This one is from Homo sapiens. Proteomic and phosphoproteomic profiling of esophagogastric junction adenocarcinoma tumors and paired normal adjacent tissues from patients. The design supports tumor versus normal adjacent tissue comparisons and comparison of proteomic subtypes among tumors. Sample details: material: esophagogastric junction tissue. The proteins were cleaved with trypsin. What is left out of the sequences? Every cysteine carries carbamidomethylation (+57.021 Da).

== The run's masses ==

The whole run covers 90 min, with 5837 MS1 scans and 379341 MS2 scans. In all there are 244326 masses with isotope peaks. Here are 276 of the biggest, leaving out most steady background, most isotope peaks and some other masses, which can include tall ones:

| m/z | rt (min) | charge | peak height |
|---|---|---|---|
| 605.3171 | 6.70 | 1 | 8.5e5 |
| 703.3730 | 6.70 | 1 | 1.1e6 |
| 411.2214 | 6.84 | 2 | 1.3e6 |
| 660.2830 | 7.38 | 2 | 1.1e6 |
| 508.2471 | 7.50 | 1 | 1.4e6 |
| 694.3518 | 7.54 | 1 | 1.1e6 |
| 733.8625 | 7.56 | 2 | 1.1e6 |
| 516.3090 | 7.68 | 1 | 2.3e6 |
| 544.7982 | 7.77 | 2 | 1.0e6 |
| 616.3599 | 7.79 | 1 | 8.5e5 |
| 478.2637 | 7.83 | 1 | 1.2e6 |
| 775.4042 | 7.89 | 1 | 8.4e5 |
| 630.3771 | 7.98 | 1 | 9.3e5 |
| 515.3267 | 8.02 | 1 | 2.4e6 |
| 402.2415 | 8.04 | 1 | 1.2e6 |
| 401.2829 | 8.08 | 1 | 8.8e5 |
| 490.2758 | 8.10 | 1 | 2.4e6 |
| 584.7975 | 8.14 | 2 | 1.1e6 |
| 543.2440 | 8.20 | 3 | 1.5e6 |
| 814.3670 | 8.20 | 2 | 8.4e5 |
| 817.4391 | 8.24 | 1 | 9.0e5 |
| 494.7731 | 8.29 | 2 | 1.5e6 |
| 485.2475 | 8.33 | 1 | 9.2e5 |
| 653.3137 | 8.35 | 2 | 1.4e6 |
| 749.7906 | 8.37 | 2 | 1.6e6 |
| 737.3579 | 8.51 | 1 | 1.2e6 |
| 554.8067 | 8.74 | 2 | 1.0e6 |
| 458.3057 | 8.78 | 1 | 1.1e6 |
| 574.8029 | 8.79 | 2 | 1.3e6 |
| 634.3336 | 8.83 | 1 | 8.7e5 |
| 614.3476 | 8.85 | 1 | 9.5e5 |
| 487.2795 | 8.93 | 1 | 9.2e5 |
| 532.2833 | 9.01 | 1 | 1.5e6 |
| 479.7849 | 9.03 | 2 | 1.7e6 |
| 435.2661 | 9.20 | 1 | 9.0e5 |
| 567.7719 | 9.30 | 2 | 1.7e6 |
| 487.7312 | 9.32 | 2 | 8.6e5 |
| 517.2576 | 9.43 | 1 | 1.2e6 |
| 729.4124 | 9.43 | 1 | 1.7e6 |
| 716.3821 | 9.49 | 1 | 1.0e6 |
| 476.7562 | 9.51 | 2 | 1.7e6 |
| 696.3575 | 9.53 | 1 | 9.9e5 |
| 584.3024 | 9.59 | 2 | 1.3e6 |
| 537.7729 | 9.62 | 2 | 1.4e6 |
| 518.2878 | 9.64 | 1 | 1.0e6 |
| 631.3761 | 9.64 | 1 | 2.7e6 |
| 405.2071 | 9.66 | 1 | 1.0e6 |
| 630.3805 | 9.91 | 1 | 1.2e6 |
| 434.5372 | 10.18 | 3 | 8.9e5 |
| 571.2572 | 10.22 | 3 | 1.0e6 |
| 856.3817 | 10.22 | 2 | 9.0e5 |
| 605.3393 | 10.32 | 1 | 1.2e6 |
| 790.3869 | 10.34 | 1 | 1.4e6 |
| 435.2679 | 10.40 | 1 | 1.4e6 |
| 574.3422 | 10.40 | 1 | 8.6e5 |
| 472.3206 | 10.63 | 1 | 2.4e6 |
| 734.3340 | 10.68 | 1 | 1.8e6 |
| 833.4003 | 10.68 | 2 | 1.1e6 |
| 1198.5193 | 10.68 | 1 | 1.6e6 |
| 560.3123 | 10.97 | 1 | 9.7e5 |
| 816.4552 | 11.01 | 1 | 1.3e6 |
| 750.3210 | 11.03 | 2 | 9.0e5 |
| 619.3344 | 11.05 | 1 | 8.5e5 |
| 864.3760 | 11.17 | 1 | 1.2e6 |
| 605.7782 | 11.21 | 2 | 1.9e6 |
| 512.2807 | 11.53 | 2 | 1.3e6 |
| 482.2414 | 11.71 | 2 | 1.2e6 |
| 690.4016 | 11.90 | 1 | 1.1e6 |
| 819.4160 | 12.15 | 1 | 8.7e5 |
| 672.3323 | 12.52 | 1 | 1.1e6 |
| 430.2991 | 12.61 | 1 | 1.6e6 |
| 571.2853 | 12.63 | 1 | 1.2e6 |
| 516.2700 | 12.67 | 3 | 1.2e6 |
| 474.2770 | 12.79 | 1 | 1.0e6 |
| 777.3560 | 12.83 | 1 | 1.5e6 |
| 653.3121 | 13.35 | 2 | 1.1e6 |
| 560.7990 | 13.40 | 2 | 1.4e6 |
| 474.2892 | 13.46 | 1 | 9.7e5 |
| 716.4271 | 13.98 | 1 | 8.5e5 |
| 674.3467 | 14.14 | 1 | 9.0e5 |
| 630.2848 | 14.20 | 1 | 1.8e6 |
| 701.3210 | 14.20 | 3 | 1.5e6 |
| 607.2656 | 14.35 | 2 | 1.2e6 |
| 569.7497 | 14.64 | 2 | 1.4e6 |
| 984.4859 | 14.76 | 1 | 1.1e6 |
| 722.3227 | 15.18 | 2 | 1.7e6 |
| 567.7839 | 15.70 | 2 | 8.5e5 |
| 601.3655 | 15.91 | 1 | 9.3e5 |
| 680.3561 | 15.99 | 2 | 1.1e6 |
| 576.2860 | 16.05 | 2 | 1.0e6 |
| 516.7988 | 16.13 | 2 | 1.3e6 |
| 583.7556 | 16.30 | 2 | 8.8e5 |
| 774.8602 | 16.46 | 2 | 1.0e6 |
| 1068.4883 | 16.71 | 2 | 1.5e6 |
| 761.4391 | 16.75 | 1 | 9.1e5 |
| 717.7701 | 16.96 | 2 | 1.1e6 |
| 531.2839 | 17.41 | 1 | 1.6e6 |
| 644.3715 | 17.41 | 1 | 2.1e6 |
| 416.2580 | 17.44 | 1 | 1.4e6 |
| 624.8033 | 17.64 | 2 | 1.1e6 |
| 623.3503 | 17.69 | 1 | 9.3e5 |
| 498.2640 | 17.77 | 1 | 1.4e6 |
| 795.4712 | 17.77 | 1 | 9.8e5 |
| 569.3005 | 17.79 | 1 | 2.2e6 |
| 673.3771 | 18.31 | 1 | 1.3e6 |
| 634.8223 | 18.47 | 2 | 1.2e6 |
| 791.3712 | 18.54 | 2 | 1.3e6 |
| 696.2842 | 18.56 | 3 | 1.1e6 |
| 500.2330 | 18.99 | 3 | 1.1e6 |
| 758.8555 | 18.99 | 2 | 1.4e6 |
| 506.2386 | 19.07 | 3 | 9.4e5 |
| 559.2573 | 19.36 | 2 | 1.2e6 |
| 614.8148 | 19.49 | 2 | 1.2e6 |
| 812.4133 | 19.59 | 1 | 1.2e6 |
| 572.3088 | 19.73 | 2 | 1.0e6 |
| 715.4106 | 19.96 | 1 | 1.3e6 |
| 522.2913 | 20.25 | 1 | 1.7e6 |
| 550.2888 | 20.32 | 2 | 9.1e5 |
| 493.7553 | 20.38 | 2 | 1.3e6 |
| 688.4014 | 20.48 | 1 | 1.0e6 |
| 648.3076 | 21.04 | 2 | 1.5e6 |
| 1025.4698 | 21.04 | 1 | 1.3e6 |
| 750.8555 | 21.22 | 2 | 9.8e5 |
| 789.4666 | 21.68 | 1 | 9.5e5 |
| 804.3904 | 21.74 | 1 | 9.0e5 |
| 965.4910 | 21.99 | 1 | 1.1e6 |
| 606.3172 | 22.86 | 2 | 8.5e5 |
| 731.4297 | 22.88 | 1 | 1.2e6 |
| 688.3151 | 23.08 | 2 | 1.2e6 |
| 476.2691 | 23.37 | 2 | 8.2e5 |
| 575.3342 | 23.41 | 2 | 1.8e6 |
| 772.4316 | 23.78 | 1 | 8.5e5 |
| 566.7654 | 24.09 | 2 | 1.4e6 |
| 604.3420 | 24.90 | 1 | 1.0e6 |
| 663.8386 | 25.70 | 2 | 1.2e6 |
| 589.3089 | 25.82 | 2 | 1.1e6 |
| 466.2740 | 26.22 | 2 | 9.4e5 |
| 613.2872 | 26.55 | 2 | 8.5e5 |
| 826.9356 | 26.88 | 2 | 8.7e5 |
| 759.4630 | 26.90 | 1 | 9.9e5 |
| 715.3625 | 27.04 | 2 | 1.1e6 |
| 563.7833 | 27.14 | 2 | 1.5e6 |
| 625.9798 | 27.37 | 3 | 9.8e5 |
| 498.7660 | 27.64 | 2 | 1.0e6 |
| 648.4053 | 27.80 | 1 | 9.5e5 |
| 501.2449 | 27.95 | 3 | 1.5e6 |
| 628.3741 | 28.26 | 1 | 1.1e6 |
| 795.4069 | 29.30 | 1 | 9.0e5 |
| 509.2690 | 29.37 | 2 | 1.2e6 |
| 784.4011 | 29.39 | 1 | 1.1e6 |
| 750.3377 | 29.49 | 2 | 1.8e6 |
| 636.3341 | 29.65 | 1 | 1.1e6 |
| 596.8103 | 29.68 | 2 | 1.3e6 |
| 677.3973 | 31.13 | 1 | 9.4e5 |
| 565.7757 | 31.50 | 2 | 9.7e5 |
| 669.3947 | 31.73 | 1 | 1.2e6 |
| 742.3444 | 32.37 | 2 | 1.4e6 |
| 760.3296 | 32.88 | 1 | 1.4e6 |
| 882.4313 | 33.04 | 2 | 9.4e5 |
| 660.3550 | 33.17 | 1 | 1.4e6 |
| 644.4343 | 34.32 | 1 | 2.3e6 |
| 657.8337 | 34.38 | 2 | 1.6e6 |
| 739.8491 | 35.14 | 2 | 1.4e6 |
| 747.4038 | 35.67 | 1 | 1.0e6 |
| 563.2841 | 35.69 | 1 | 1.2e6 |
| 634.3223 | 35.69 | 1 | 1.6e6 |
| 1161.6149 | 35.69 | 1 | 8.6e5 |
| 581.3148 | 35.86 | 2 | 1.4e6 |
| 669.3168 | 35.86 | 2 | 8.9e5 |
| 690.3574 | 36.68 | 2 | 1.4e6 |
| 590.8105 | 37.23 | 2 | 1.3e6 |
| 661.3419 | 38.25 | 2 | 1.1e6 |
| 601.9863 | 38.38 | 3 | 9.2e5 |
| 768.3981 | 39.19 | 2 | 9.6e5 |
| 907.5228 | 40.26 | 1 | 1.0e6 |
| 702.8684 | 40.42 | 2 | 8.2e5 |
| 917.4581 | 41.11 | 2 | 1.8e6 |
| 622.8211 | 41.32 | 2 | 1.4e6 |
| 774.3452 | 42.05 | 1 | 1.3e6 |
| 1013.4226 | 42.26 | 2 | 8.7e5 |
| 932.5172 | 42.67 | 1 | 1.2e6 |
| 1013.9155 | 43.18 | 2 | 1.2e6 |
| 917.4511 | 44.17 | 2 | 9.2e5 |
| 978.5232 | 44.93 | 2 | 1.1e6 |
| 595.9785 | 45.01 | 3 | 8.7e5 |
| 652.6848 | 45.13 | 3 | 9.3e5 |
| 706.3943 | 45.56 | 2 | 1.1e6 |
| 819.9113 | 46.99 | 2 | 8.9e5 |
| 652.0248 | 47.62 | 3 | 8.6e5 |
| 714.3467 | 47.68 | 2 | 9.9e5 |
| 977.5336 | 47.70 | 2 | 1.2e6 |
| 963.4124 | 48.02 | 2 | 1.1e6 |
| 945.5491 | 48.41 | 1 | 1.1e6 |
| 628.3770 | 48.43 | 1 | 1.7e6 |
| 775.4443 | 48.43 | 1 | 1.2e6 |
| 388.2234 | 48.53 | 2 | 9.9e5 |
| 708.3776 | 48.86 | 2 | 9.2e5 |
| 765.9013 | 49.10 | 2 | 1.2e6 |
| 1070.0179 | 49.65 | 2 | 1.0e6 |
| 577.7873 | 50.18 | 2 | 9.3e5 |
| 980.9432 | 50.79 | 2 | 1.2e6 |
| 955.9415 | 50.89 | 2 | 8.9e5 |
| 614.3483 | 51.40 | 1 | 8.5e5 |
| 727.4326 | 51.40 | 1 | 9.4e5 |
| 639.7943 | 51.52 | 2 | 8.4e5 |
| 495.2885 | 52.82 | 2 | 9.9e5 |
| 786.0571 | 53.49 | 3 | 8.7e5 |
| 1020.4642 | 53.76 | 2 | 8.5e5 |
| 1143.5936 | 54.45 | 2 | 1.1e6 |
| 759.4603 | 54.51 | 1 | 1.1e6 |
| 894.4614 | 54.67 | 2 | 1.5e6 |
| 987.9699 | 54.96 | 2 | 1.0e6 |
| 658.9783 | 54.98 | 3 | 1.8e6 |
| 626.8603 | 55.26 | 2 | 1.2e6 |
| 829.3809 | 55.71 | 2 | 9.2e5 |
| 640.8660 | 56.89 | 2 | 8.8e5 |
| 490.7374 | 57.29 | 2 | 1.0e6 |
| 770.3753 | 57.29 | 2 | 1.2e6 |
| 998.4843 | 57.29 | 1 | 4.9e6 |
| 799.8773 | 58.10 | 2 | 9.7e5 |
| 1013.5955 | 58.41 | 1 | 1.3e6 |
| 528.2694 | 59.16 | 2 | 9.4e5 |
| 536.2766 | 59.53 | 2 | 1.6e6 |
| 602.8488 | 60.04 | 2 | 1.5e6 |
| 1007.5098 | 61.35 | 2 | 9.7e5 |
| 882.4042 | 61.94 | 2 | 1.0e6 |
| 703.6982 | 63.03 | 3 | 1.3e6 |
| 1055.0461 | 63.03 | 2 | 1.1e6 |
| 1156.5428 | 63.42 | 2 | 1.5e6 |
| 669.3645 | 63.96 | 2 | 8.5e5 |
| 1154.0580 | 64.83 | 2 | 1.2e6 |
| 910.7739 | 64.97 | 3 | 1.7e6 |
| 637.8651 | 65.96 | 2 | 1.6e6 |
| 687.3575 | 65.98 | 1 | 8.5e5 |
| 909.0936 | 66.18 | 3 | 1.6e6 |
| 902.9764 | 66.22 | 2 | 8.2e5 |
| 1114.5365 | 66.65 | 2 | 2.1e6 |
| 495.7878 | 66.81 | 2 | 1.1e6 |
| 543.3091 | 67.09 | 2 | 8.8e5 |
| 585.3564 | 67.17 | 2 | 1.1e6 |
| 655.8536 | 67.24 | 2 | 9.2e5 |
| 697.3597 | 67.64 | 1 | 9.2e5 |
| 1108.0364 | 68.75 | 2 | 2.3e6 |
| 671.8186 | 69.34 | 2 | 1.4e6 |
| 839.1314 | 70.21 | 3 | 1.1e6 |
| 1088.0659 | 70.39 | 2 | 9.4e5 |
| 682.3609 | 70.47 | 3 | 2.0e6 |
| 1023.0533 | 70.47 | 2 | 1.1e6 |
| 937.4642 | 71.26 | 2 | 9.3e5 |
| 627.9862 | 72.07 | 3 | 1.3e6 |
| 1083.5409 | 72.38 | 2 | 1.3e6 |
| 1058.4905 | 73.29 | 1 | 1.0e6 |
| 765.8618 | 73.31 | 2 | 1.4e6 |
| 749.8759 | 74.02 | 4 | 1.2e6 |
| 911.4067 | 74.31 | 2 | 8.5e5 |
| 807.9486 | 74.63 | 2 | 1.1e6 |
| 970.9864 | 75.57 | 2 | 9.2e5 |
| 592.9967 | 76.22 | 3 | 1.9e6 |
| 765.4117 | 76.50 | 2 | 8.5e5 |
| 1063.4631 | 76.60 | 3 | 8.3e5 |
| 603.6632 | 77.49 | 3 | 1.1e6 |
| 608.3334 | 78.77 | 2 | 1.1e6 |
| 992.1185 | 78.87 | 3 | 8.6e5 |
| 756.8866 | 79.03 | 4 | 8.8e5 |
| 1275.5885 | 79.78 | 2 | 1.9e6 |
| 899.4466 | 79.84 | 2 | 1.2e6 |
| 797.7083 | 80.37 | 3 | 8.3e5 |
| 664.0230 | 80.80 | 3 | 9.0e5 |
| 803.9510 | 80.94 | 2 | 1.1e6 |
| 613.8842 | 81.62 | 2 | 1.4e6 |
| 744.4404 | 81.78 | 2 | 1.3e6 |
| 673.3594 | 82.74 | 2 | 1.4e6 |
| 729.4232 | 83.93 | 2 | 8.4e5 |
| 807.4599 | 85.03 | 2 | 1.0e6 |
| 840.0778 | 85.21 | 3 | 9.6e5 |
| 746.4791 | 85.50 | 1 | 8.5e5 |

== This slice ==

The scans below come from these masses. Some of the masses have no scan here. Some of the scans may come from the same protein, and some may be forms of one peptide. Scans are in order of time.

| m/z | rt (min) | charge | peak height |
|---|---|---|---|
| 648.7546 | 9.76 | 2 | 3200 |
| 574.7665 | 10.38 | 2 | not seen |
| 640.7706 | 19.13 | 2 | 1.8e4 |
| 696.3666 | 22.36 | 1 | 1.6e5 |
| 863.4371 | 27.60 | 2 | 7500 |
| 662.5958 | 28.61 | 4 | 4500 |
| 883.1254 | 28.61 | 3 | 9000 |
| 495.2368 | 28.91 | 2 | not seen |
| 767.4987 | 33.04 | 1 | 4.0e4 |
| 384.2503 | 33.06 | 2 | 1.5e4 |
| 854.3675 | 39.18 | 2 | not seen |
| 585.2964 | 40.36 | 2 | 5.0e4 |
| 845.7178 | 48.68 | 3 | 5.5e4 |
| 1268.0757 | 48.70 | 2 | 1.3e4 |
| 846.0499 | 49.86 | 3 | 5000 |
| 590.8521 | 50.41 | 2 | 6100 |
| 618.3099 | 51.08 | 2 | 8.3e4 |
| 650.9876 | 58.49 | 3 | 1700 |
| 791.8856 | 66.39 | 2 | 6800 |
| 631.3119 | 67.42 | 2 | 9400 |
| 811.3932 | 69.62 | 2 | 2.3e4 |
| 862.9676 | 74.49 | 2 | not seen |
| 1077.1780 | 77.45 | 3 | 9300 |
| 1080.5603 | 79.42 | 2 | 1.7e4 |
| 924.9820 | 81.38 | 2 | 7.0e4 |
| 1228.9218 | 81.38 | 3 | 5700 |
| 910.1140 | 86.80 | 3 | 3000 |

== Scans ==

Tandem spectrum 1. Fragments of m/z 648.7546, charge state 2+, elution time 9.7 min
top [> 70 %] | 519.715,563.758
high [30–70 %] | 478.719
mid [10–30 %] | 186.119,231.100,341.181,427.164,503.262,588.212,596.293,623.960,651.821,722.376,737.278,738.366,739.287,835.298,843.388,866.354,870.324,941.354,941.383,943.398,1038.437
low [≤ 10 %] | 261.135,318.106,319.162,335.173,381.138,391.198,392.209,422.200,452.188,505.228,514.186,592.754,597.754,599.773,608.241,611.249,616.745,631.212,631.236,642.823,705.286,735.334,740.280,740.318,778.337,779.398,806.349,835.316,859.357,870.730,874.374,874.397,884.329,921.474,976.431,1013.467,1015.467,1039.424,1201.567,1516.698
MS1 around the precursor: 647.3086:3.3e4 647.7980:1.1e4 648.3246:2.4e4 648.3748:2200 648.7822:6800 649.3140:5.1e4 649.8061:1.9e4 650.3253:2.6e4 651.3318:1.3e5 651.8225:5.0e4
Likeliest peptide: EEPAMSM[+15.9949]DAN[+0.9840]GK
Conf.: 70%
Next best: EEPAM[+15.9949]SMDAN[+0.9840]GK, probability 25%
Source protein: Coatomer subunit beta' (COPB2, P35606)
Explained peaks for the first candidate: 319.162 y3 | 505.228 y5 | 739.287 y7 | 870.324 y8 | 941.383 y9 | 1038.437 y10 | 519.715 y10++ | 427.164 y8-NH3++ | 231.100 a2

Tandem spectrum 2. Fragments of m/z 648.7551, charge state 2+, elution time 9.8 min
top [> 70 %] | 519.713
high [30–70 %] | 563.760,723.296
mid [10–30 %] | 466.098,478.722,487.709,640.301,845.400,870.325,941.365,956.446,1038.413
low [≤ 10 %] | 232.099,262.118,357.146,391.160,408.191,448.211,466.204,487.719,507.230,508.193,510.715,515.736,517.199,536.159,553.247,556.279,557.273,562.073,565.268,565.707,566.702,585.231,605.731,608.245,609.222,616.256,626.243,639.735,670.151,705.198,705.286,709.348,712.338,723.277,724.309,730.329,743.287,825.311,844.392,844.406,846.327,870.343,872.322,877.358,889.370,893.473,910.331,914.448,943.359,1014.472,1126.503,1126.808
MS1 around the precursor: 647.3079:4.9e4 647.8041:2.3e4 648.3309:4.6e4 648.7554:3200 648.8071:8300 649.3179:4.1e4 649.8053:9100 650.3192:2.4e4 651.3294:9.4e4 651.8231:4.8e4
Likeliest peptide: EEPAM[+15.9949]SMDAN[+0.9840]GK
Conf.: 65%
Next best: nothing close
Source protein: Coatomer subunit beta' (COPB2, P35606), if the peptide is right
Explained peaks: 723.296 y7 | 870.325 y8 | 941.365 y9 | 1038.413 y10 | 519.713 y10++ | 705.286 y7-H2O | 510.715 y10-H2O++

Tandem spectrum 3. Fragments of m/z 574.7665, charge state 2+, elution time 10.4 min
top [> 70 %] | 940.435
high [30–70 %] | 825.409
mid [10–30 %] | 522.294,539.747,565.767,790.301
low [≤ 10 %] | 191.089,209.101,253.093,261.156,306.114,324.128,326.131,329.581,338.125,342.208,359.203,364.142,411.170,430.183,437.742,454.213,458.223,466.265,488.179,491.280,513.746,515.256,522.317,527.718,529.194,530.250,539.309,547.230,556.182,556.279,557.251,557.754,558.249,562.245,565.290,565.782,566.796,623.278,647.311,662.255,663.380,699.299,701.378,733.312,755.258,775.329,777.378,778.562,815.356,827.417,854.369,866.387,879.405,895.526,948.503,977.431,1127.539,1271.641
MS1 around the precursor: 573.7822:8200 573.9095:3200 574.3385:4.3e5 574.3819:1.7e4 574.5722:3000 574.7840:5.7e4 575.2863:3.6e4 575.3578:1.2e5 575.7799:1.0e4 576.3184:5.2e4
Likeliest peptide: AHDSSEYAIR
Conf.: 98%
Next best: nothing close
Source protein: Coatomer subunit beta' (COPB2, P35606)
Explained peaks: 522.294 y4 | 825.409 y7 | 940.435 y8 | 209.101 b2 | 324.128 b3 | 411.170 b4 | 790.301 b7 | 342.208 y3-NH3 | 530.250 y9-H2O++ | 191.089 b2-H2O | 306.114 b3-H2O | 565.767 precursor-H2O++ | 253.093 internal HD

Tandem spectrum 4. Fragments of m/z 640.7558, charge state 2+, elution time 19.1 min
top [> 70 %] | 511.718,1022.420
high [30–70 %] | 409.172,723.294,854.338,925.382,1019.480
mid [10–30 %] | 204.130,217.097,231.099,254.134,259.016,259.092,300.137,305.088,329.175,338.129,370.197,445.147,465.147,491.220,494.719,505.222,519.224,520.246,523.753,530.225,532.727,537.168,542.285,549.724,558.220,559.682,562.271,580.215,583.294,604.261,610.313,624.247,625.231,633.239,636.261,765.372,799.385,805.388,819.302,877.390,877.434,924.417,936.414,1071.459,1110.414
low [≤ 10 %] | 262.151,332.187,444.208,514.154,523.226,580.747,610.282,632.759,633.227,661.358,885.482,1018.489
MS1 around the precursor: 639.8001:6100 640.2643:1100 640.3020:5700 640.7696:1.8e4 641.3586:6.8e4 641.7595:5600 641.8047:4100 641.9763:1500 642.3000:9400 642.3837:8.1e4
Likeliest peptide: EEPAMSMDAN[+0.9840]GK
Conf.: 95%
Next best: nothing close
Source protein: Coatomer subunit beta' (COPB2, P35606)
Explained peaks: 204.130 y2 | 505.222 y5 | 636.261 y6 | 723.294 y7 | 854.338 y8 | 925.382 y9 | 1022.420 y10 | 511.718 y10++ | 259.092 b2 | 558.220 b5 | 338.129 b3-H2O | 409.172 b4-H2O | 231.099 a2 | 530.225 a5 | 300.137 internal PAM | 465.147 internal MSMD

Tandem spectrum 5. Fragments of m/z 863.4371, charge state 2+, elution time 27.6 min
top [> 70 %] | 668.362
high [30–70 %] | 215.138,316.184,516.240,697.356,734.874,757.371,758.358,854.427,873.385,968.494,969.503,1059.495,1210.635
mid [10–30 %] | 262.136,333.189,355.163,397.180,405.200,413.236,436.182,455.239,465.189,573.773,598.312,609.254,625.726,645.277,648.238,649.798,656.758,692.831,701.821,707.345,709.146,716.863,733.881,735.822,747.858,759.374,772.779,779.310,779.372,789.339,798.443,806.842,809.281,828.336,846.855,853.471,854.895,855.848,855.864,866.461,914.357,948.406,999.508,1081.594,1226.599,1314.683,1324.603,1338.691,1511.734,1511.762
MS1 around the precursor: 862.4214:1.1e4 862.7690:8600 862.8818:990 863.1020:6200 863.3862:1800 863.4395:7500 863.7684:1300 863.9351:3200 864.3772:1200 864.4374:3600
Likeliest peptide: STAQQELDGKPASPTPV
Conf.: 99%
Next best: nothing close
Source protein: Coatomer subunit beta' (COPB2, P35606)
Explained peaks: 215.138 y2 | 316.184 y3 | 413.236 y4 | 668.362 y7 | 853.471 y9 | 968.494 y10 | 1081.594 y11 | 1210.635 y12 | 1338.691 y13 | 733.881 y14++ | 516.240 b5 | 645.277 b6 | 758.358 b7 | 873.385 b8 | 1226.599 b12 | 1511.734 b15 | 747.858 b15-NH3++ | 854.427 precursor-H2O++ | 969.503 y10 iso1

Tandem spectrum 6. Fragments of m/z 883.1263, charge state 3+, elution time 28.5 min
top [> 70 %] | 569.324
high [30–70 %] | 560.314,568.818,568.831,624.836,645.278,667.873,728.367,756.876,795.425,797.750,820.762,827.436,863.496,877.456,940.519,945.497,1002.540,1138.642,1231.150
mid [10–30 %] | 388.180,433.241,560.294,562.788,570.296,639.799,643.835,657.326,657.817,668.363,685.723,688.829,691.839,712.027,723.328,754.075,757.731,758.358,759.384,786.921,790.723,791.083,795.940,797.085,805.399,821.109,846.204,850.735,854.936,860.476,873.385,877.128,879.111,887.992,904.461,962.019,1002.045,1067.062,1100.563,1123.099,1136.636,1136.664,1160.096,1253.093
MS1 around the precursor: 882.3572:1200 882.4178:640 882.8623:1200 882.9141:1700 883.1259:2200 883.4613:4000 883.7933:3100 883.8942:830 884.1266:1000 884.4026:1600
Compared with scan 5, the neutral mass is about 921.50 Da heavier. The peaks in common include scan 5's b6, b7 and b8. Shifted by that mass: that scan's y2 to 1136.636 (y11 here).
Likeliest peptide: STAQQELDGKPASPTPVIVASHTANK
Conf.: 99%
Next best: nothing close
Source protein: Coatomer subunit beta' (COPB2, P35606)
Explained peaks: 433.241 y4 | 570.296 y5 | 657.326 y6 | 728.367 y7 | 827.436 y8 | 940.519 y9 | 1136.636 y11 | 568.831 y11++ | 667.873 y13++ | 795.425 y16++ | 887.992 y18++ | 945.497 y19++ | 1002.045 y20++ | 388.180 b4 | 645.278 b6 | 758.358 b7 | 873.385 b8 | 560.314 y11-NH3++ | 786.921 y16-NH3++ | 877.128 precursor-H2O+++ | 877.456 precursor-NH3+++ | 1002.540 y20++ iso1

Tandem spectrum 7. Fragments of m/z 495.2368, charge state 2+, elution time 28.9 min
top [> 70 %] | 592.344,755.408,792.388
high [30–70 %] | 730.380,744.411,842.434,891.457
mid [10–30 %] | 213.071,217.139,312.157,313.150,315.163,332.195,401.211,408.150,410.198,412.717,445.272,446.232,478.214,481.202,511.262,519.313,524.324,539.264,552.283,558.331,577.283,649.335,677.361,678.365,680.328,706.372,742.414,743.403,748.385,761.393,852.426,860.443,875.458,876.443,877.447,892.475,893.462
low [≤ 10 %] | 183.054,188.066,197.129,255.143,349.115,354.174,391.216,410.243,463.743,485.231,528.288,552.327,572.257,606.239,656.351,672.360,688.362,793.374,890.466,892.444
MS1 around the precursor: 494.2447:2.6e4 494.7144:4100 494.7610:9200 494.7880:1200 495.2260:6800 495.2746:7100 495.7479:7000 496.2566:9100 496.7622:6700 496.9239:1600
Likeliest peptide: M[+15.9949]SYFLQGK
Conf.: 99%
Next best: nothing close
Source protein: Coatomer subunit beta' (COPB2, P35606)
Explained peaks: 332.195 y3 | 445.272 y4 | 592.344 y5 | 755.408 y6 | 842.434 y7 | 315.163 y3-NH3 | 412.717 y7-H2O++ | 552.283 internal YFLQ

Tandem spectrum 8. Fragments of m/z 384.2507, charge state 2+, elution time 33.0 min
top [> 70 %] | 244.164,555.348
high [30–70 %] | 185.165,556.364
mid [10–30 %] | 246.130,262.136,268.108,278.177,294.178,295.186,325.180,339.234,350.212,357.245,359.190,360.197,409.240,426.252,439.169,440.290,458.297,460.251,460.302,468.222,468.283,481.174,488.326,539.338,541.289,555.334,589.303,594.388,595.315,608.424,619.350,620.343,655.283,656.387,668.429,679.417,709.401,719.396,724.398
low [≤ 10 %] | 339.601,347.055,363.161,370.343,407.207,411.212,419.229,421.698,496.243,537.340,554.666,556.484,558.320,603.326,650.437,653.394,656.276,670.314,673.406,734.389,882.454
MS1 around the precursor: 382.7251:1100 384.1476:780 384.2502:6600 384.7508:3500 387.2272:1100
Likeliest peptide: VLPTIPK
Conf.: 98%
Next best: nothing close
Source protein: Coatomer subunit beta' (COPB2, P35606) (or a close relative)
Explained peaks: 244.164 y2 | 357.245 y3 | 458.297 y4 | 555.348 y5 | 278.177 y5++ | 668.429 y6 | 339.234 y3-H2O | 440.290 y4-H2O | 537.340 y5-H2O | 185.165 a2 | 409.240 internal PTIP

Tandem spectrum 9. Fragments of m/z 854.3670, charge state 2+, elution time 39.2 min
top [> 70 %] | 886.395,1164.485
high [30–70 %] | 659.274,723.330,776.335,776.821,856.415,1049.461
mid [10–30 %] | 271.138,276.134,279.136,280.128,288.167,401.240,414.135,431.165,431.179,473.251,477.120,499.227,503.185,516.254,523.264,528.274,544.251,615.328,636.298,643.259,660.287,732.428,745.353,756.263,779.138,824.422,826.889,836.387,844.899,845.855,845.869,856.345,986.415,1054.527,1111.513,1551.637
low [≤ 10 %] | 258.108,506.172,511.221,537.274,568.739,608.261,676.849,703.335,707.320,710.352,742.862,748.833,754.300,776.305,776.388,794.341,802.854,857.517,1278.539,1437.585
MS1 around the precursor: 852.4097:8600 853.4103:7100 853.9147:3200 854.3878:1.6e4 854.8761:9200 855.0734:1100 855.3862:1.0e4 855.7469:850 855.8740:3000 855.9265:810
Likeliest peptide: GVNCIDYYSGGDKPY
Conf.: 99%
Next best: nothing close
Source protein: Coatomer subunit beta' (COPB2, P35606)
Explained peaks: 279.136 y2 | 636.298 y6 | 723.330 y7 | 886.395 y8 | 1049.461 y9 | 1164.485 y10 | 1437.585 y12 | 1551.637 y13 | 776.335 y13++ | 271.138 b3 | 431.165 b4 | 544.251 b5 | 659.274 b6 | 845.855 precursor-NH3++

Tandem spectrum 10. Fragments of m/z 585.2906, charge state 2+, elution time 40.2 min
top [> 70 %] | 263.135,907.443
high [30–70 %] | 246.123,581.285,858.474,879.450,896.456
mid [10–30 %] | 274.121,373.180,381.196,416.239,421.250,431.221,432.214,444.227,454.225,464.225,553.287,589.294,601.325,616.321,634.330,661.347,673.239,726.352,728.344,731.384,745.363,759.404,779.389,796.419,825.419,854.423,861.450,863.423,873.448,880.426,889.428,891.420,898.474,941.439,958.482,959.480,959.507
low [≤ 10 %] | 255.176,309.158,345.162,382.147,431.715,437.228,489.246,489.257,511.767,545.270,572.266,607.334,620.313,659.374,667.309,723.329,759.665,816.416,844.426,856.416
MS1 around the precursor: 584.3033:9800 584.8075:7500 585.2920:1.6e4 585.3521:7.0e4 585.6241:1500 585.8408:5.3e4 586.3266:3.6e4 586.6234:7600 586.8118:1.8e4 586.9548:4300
Likeliest peptide: CIAVHPTQPF
Conf.: 99%
Next best: nothing close
Source protein: Coatomer subunit beta' (COPB2, P35606)
Explained peaks: 263.135 y2 | 589.294 y5 | 726.352 y6 | 825.419 y7 | 896.456 y8 | 274.121 b2 | 345.162 b3 | 444.227 b4 | 581.285 b5 | 779.389 b7 | 907.443 b8 | 454.225 b8++ | 572.266 y5-NH3 | 879.450 y8-NH3 | 381.196 b7-H2O++ | 889.428 b8-H2O | 246.123 a2 | 553.287 a5 | 464.225 internal HPTQ

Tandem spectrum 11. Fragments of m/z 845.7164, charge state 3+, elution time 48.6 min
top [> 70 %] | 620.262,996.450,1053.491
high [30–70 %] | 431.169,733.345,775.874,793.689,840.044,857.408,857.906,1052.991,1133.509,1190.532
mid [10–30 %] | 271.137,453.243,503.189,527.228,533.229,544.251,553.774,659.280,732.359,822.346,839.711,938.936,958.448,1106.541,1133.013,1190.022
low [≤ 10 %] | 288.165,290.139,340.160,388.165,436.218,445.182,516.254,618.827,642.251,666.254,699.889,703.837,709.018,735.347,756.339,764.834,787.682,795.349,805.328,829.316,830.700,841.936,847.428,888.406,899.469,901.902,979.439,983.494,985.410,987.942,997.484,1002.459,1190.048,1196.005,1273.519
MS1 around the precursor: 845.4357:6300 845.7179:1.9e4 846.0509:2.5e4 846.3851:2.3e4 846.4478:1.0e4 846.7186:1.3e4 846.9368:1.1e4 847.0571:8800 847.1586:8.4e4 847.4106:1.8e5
Against scan 9, this peptide measures about 827.41 Da heavier. The peaks in common include that scan's b3, b4, b5 and b6. Moved by the same mass, divided by the ion's charge: that scan's y2 to 1106.541 (y10 here), y13++ to 1190.022 (y21++ here).
Likeliest peptide: GVNCIDYYSGGDKPYLISGADDR
Conf.: 99%
Next best: nothing close
Source protein: Coatomer subunit beta' (COPB2, P35606)
Explained peaks: 533.229 y5 | 620.262 y6 | 733.345 y7 | 1106.541 y10 | 553.774 y10++ | 703.837 y13++ | 732.359 y14++ | 775.874 y15++ | 857.408 y16++ | 938.936 y17++ | 996.450 y18++ | 1052.991 y19++ | 1133.013 y20++ | 1190.022 y21++ | 793.689 y21+++ | 271.137 b3 | 431.169 b4 | 544.251 b5 | 659.280 b6 | 822.346 b7 | 985.410 b8 | 901.902 b16++ | 958.448 b17++ | 987.942 y18-NH3++ | 527.228 b5-NH3 | 642.251 b6-NH3 | 805.328 b7-NH3 | 516.254 a5 | 839.711 precursor-H2O+++ | 840.044 precursor-NH3+++ | 388.165 internal NCI | 503.189 internal NCID | 857.906 y16++ iso1 | 1053.491 y19++ iso1 | 1133.509 y20++ iso1 | 1190.532 y21++ iso1

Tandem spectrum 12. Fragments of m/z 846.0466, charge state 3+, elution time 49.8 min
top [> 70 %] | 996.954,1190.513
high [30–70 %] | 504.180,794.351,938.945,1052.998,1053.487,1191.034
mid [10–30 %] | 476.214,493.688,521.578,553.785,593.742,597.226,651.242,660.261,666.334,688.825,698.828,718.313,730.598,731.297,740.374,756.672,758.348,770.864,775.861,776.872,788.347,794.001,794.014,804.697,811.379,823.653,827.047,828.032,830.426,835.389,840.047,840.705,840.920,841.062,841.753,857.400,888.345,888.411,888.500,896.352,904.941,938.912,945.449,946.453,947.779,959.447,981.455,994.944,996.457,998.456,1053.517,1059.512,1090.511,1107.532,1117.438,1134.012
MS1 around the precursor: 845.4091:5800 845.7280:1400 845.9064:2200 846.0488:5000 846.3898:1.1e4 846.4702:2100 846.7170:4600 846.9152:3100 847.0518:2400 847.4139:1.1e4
Likeliest peptide: GVN[+0.9840]CIDYYSGGDKPYLISGADDR
Conf.: 40%
Next best: nothing close
Source protein: Coatomer subunit beta' (COPB2, P35606), if the peptide is right
Explained peaks: 476.214 y4 | 553.785 y10++ | 775.861 y15++ | 857.400 y16++ | 938.945 y17++ | 996.457 y18++ | 1052.998 y19++ | 1190.513 y21++ | 827.047 y22+++ | 660.261 b6 | 666.334 y12-H2O++ | 840.047 precursor-H2O+++ | 504.180 internal N[+0.9840]CID

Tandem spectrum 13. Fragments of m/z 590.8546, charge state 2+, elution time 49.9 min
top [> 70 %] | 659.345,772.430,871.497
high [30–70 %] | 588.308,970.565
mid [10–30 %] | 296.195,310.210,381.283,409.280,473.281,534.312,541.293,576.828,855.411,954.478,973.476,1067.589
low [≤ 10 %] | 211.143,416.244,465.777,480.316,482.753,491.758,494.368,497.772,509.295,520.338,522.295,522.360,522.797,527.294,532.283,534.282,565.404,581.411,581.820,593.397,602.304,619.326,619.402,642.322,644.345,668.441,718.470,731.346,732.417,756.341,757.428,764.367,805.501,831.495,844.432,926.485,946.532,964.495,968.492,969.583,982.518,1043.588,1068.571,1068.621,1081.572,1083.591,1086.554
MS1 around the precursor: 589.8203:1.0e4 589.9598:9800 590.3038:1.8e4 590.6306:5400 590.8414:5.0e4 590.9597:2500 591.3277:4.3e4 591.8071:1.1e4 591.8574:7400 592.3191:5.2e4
Likeliest peptide: VLPTIPKEQR
Conf.: 55%
Next best: nothing close
Source protein: Coatomer subunit beta' (COPB2, P35606), if the peptide is right
Explained peaks: 871.497 y7 | 310.210 b3

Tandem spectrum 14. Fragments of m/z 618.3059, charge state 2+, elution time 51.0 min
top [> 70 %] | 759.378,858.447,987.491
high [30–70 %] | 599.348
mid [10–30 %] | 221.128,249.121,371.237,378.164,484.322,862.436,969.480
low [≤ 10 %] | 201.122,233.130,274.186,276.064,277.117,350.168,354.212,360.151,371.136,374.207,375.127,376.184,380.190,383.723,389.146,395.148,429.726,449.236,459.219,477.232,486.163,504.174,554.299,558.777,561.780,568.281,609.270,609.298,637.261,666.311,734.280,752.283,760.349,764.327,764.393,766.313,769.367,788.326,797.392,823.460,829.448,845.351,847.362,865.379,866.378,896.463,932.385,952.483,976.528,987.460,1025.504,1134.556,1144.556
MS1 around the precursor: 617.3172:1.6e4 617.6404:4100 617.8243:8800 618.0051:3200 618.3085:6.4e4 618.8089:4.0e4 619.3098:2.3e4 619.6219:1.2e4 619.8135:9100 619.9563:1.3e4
Likeliest peptide: TFEVCDLPVR
Conf.: 99%
Next best: nothing close
Source protein: Coatomer subunit beta' (COPB2, P35606)
Explained peaks: 274.186 y2 | 371.237 y3 | 484.322 y4 | 599.348 y5 | 759.378 y6 | 380.190 y6++ | 858.447 y7 | 429.726 y7++ | 987.491 y8 | 1134.556 y9 | 249.121 b2 | 378.164 b3 | 477.232 b4 | 637.261 b5 | 752.283 b6 | 865.379 b7 | 354.212 y3-NH3 | 969.480 y8-H2O | 558.777 y9-H2O++ | 360.151 b3-H2O | 459.219 b4-H2O | 734.280 b6-H2O | 847.362 b7-H2O | 221.128 a2 | 350.168 a3 | 449.236 a4 | 609.270 a5 | 609.298 precursor-H2O++ | 276.064 internal CD | 277.117 internal FE | 371.136 internal EVC-H2O | 376.184 internal FEV | 389.146 internal EVC | 504.174 internal EVCD | 866.378 b7 iso1

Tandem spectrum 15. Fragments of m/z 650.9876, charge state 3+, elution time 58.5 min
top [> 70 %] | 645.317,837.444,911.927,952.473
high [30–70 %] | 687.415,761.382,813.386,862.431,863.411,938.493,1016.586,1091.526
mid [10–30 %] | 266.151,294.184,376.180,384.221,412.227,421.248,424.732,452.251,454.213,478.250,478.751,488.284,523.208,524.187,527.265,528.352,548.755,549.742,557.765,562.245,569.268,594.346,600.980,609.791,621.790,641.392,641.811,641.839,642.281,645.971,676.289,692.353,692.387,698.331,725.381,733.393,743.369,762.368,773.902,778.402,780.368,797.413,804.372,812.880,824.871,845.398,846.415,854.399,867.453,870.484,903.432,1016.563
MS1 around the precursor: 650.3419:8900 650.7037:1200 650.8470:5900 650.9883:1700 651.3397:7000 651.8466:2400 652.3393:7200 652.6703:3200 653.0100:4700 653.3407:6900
Likeliest peptide: KPTTEGFTHDWMVFVR
Conf.: 99%
Next best: nothing close
Source protein: Protein ENL (MLLT1, Q03111)
Explained peaks: 421.248 y3 | 837.444 y6 | 952.473 y7 | 762.368 y12++ | 812.880 y13++ | 863.411 y14++ | 911.927 y15++ | 761.382 b7 | 862.431 b8 | 557.765 b10++ | 804.372 y13-NH3++ | 854.399 y14-H2O++ | 903.432 y15-NH3++ | 743.369 b7-H2O | 845.398 b8-NH3 | 548.755 b10-H2O++ | 642.281 b11-NH3++ | 645.317 precursor-NH3+++

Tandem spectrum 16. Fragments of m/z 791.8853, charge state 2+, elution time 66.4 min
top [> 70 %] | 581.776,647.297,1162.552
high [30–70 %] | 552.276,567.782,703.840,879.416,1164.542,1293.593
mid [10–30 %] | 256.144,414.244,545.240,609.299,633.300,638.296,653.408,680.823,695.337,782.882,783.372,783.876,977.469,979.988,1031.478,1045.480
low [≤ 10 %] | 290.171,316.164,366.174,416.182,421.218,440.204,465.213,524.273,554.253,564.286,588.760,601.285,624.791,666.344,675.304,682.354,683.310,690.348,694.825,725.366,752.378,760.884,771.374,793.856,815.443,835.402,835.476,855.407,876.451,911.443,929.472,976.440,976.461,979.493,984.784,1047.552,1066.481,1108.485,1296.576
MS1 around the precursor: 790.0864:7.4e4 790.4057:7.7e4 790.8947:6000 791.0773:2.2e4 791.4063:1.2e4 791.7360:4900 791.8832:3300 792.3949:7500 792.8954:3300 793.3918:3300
Likeliest peptide: SVDLHPTEPWMLAS
Conf.: 70%
Next best: nothing close
Source protein: Coatomer subunit beta' (COPB2, P35606), if the peptide is right
Explained peaks: 290.171 y3 | 421.218 y4 | 1031.478 y9 | 552.276 b5 | 879.416 b8 | 976.461 b9 | 1162.552 b10 | 581.776 b10++ | 1293.593 b11 | 647.297 b11++ | 703.840 b12++ | 638.296 b11-H2O++ | 694.825 b12-H2O++ | 782.882 precursor-H2O++ | 783.372 precursor-NH3++ | 366.174 internal DLH | 783.876 precursor-NH3++ iso1

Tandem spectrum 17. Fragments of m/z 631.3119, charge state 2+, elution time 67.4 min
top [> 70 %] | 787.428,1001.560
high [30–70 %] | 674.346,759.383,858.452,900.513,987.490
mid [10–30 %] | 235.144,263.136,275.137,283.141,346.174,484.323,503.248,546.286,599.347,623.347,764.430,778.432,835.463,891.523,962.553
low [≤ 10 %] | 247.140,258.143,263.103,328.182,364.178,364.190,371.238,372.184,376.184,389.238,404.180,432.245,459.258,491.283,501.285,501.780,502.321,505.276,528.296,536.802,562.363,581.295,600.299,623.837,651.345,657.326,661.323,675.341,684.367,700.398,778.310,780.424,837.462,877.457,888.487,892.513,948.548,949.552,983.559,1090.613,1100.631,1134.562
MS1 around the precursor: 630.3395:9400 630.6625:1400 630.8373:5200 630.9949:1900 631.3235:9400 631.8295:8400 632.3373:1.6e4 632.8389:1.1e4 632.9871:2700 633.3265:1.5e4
Compared with scan 14, the neutral mass is about 26.01 Da heavier. The peaks in common include scan 14's y3, y4, y5, y6, y7, y8 and y9. Moved by the same mass: scan 14's b2 to 275.137, b3 to 404.180, b4 to 503.248, b6 to 778.310.
Likeliest peptide: [+26.0157]-TFEVCDLPVR
Conf.: 70%
Next best: nothing close
Source protein: Coatomer subunit beta' (COPB2, P35606), if the peptide is right
Explained peaks: 371.238 y3 | 484.323 y4 | 599.347 y5 | 759.383 y6 | 858.452 y7 | 987.490 y8 | 1134.562 y9 | 275.137 b2 | 404.180 b3 | 503.248 b4 | 778.310 b6 | 247.140 a2 | 376.184 a3

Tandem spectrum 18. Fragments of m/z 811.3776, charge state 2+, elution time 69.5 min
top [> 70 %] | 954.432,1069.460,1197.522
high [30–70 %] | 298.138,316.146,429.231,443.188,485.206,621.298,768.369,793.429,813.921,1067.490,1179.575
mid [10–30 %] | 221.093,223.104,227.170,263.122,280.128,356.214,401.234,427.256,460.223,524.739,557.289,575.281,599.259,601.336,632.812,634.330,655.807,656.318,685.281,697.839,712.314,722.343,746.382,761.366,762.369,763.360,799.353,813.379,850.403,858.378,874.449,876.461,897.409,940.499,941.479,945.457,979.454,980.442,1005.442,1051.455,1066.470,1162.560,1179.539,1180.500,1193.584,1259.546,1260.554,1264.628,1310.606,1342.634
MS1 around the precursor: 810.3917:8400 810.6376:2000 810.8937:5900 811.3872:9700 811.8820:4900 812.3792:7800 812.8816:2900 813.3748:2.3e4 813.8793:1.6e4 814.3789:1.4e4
Likeliest peptide: SFKPDFGAESIYGGF
Conf.: 99%
Next best: nothing close
Source protein: Coatomer subunit beta' (COPB2, P35606)
Explained peaks: 223.104 y2 | 280.128 y3 | 443.188 y4 | 1259.546 y12 | 575.281 b5 | 722.343 b6 | 850.403 b8 | 979.454 b9 | 1066.470 b10 | 1179.575 b11 | 1342.634 b12 | 761.366 b7-H2O | 524.739 b10-H2O++ | 1162.560 b11-NH3

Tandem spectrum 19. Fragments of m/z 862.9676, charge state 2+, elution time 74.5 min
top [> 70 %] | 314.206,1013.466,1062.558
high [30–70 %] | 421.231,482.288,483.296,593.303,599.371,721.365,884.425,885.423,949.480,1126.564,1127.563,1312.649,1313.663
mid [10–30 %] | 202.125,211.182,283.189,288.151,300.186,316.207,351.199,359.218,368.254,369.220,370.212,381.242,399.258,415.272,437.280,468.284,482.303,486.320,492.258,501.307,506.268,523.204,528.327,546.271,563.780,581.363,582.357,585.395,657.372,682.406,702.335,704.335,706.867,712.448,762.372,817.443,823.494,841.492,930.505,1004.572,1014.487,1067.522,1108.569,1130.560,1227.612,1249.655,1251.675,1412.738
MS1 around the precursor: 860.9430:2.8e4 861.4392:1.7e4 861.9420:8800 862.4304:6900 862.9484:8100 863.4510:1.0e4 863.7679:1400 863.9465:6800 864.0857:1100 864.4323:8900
Likeliest peptide: SLLVSVLEYQTAVM[+15.9949]R
Conf.: 99%
Next best: nothing close
Source protein: Coatomer subunit beta' (COPB2, P35606)
Explained peaks: 492.258 y4 | 593.303 y5 | 721.365 y6 | 884.425 y7 | 1013.466 y8 | 1126.564 y9 | 563.780 y9++ | 1312.649 y11 | 314.206 b3 | 599.371 b6 | 712.448 b7 | 841.492 b8 | 1004.572 b9 | 704.335 y6-NH3 | 1062.558 y9-CH4SO | 482.303 b5-H2O | 581.363 b6-H2O | 823.494 b8-H2O | 399.258 internal LVSV | 1127.563 y9 iso1 | 1313.663 y11 iso1

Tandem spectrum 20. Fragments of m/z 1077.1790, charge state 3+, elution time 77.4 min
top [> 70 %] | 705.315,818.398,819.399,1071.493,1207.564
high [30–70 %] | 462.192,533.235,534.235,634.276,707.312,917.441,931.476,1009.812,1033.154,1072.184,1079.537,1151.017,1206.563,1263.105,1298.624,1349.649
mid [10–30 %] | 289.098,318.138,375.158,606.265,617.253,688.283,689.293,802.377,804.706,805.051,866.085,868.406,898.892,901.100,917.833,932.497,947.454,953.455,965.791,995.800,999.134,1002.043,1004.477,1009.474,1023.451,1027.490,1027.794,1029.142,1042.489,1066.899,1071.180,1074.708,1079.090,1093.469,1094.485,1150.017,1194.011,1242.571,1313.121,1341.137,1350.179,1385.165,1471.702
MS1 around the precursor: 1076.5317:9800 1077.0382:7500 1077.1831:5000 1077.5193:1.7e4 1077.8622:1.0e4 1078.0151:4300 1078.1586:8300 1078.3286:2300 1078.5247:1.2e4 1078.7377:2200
Likeliest peptide: CQFGLAQECLHHAQDYGGLLLLATASGNAN
Conf.: 90%
Next best: nothing close
Source protein: Coatomer subunit beta' (COPB2, P35606)
Explained peaks: 318.138 y3 | 375.158 y4 | 462.192 y5 | 533.235 y6 | 634.276 y7 | 705.315 y8 | 818.398 y9 | 931.476 y10 | 289.098 b2 | 606.265 b5 | 1093.469 b19++ | 1150.017 b20++ | 1206.563 b21++ | 1263.105 b22++ | 1298.624 b23++ | 617.253 y7-NH3 | 688.283 y8-NH3 | 1071.180 precursor-H2O+++ | 1071.493 precursor-NH3+++

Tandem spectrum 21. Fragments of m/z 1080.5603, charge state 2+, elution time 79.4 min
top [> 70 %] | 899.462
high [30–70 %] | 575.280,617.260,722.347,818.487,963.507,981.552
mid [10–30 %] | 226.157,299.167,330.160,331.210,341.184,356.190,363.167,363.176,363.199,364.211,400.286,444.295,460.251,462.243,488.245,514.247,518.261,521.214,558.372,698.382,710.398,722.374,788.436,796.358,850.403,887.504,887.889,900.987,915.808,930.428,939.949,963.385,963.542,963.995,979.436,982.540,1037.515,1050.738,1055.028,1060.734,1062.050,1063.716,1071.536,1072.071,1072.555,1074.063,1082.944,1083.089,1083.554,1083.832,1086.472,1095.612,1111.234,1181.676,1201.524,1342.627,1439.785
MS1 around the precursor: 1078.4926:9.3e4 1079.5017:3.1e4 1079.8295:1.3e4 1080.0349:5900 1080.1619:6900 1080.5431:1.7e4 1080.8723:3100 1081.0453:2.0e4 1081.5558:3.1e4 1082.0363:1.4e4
Compared with scan 18, the neutral mass is about 538.37 Da heavier. Recurring here: scan 18's b5, b6, b8, b9 and b12. Moved by the same mass: scan 18's y3 to 818.487 (y8 here), y4 to 981.552 (y9 here).
Likeliest peptide: SFKPDFGAESIYGGFLLGVR
Conf.: 99%
Next best: nothing close
Source protein: Coatomer subunit beta' (COPB2, P35606)
Explained peaks: 331.210 y3 | 444.295 y4 | 818.487 y8 | 981.552 y9 | 1181.676 y11 | 899.462 y17++ | 963.507 y18++ | 363.199 b3 | 460.251 b4 | 575.280 b5 | 722.347 b6 | 850.403 b8 | 979.436 b9 | 1342.627 b12 | 1071.536 precursor-H2O++ | 488.245 internal FKPD

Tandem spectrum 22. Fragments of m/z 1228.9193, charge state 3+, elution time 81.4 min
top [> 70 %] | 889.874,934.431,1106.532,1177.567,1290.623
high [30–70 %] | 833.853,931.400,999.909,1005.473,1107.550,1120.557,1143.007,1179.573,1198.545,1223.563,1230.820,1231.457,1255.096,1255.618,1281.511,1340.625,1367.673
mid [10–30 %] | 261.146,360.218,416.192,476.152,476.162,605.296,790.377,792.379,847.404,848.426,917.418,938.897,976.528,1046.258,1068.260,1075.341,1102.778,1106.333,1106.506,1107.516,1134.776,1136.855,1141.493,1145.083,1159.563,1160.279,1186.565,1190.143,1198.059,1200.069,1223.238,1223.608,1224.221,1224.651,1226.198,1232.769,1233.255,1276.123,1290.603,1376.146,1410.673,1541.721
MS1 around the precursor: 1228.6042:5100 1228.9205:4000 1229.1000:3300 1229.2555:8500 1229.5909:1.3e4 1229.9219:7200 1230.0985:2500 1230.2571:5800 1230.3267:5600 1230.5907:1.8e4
Likeliest peptide: CQ[-17.0265]FGLAQECLHHAQDYGGLLLLATASGNANMVNK
Conf.: 20%
Next best: CQFGLAQ[-17.0265]ECLHHAQDYGGLLLLATASGNANMVNK, probability 10%
Source protein: Coatomer subunit beta' (COPB2, P35606), if the peptide is right
Explained peaks for the first candidate: 360.218 y3 | 605.296 y5 | 790.377 y7 | 847.404 y8 | 934.431 y9 | 1005.473 y10 | 1106.532 y11 | 1177.567 y12 | 1290.623 y13 | 1179.573 y23++ | 476.162 b4 | 889.874 b15++ | 999.909 b17++ | 1141.493 b20++ | 1198.059 b21++ | 1340.625 b24++ | 1376.146 b25++ | 917.418 y9-NH3 | 1159.563 y12-H2O | 1410.673 b26-H2O++ | 1223.238 precursor-NH3+++ | 416.192 internal ANMV | 1223.563 precursor-NH3+++ iso1

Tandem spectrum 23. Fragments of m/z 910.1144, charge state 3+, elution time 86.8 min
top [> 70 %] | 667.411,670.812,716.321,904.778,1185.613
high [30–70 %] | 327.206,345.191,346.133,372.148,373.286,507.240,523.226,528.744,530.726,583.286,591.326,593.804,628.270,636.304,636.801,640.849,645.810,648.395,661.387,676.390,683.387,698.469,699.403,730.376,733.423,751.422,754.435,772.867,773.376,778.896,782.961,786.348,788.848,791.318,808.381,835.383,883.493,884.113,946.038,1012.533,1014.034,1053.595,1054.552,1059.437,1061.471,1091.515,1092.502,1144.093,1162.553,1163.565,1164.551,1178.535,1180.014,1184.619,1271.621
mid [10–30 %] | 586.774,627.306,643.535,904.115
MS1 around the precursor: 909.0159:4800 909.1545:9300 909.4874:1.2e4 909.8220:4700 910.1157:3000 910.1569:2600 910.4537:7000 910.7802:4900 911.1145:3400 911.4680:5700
Likeliest peptide: HIFWSDSGELVCIATEESFFILK
Conf.: 99%
Next best: nothing close
Source protein: Coatomer subunit beta' (COPB2, P35606)
Explained peaks: 373.286 y3 | 667.411 y5 | 883.493 y7 | 1012.533 y8 | 1184.619 y10 | 778.896 y13++ | 786.348 b6 | 1059.437 b9 | 586.774 b10++ | 1271.621 b11 | 636.304 b11++ | 716.321 b12++ | 772.867 b13++ | 808.381 b14++ | 1178.535 b20++ | 640.849 y11-NH3++ | 627.306 b11-H2O++ | 904.115 precursor-H2O+++ | 636.801 b11++ iso1 | 773.376 b13++ iso1

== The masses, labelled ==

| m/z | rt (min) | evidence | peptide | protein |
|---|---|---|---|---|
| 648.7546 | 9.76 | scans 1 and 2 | EEPAMSM[+15.9949]DAN[+0.9840]GK (site uncertain) | COPB2 |
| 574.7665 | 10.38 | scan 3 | AHDSSEYAIR | COPB2 |
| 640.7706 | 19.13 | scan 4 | EEPAMSMDAN[+0.9840]GK | COPB2 |
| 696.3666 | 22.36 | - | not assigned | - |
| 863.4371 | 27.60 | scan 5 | STAQQELDGKPASPTPV | COPB2 |
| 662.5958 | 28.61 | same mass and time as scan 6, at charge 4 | STAQQELDGKPASPTPVIVASHTANK | COPB2 |
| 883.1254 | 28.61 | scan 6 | STAQQELDGKPASPTPVIVASHTANK | COPB2 |
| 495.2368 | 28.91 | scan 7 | M[+15.9949]SYFLQGK | COPB2 |
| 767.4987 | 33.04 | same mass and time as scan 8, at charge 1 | VLPTIPK | COPB2 (or a close relative) |
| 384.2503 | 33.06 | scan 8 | VLPTIPK | COPB2 (or a close relative) |
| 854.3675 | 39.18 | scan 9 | GVNCIDYYSGGDKPY | COPB2 |
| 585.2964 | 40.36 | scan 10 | CIAVHPTQPF | COPB2 |
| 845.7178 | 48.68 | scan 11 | GVNCIDYYSGGDKPYLISGADDR | COPB2 |
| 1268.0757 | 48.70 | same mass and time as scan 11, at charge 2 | GVNCIDYYSGGDKPYLISGADDR | COPB2 |
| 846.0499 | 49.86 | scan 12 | GVN[+0.9840]CIDYYSGGDKPYLISGADDR (only a guess) | COPB2, if the peptide is right |
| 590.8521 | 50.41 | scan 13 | VLPTIPKEQR (uncertain) | COPB2, if the peptide is right |
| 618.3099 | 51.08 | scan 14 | TFEVCDLPVR | COPB2 |
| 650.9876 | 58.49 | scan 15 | KPTTEGFTHDWMVFVR | MLLT1 |
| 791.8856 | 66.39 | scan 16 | SVDLHPTEPWMLAS (uncertain) | COPB2, if the peptide is right |
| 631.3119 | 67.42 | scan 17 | [+26.0157]-TFEVCDLPVR (uncertain) | COPB2, if the peptide is right |
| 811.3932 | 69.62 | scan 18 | SFKPDFGAESIYGGF | COPB2 |
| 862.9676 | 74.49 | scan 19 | SLLVSVLEYQTAVM[+15.9949]R | COPB2 |
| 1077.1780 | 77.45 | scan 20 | CQFGLAQECLHHAQDYGGLLLLATASGNAN | COPB2 |
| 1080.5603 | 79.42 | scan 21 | SFKPDFGAESIYGGFLLGVR | COPB2 |
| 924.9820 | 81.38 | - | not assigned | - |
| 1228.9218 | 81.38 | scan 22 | CQ[-17.0265]FGLAQECLHHAQDYGGLLLLATASGNANMVNK (only a guess) | COPB2, if the peptide is right |
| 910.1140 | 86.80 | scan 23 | HIFWSDSGELVCIATEESFFILK | COPB2 |

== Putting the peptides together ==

- Scans 1, 3, 4, 5, 6, 7, 8, 9, 10, 11, 14, 18, 19, 20, 21 and 23: 15 peptides of Coatomer subunit beta' (COPB2, P35606). These scans cover residues 52-61, 104-113, 187-209, 302-313, 397-406, 423-442, 467-489, 586-600, 609-615, 681-710, 730-737 and 847-872 of its 906 residues. 1 of the peptides could also come from a close relative. Scans 2, 12, 13, 16, 17 and 22 may belong here too.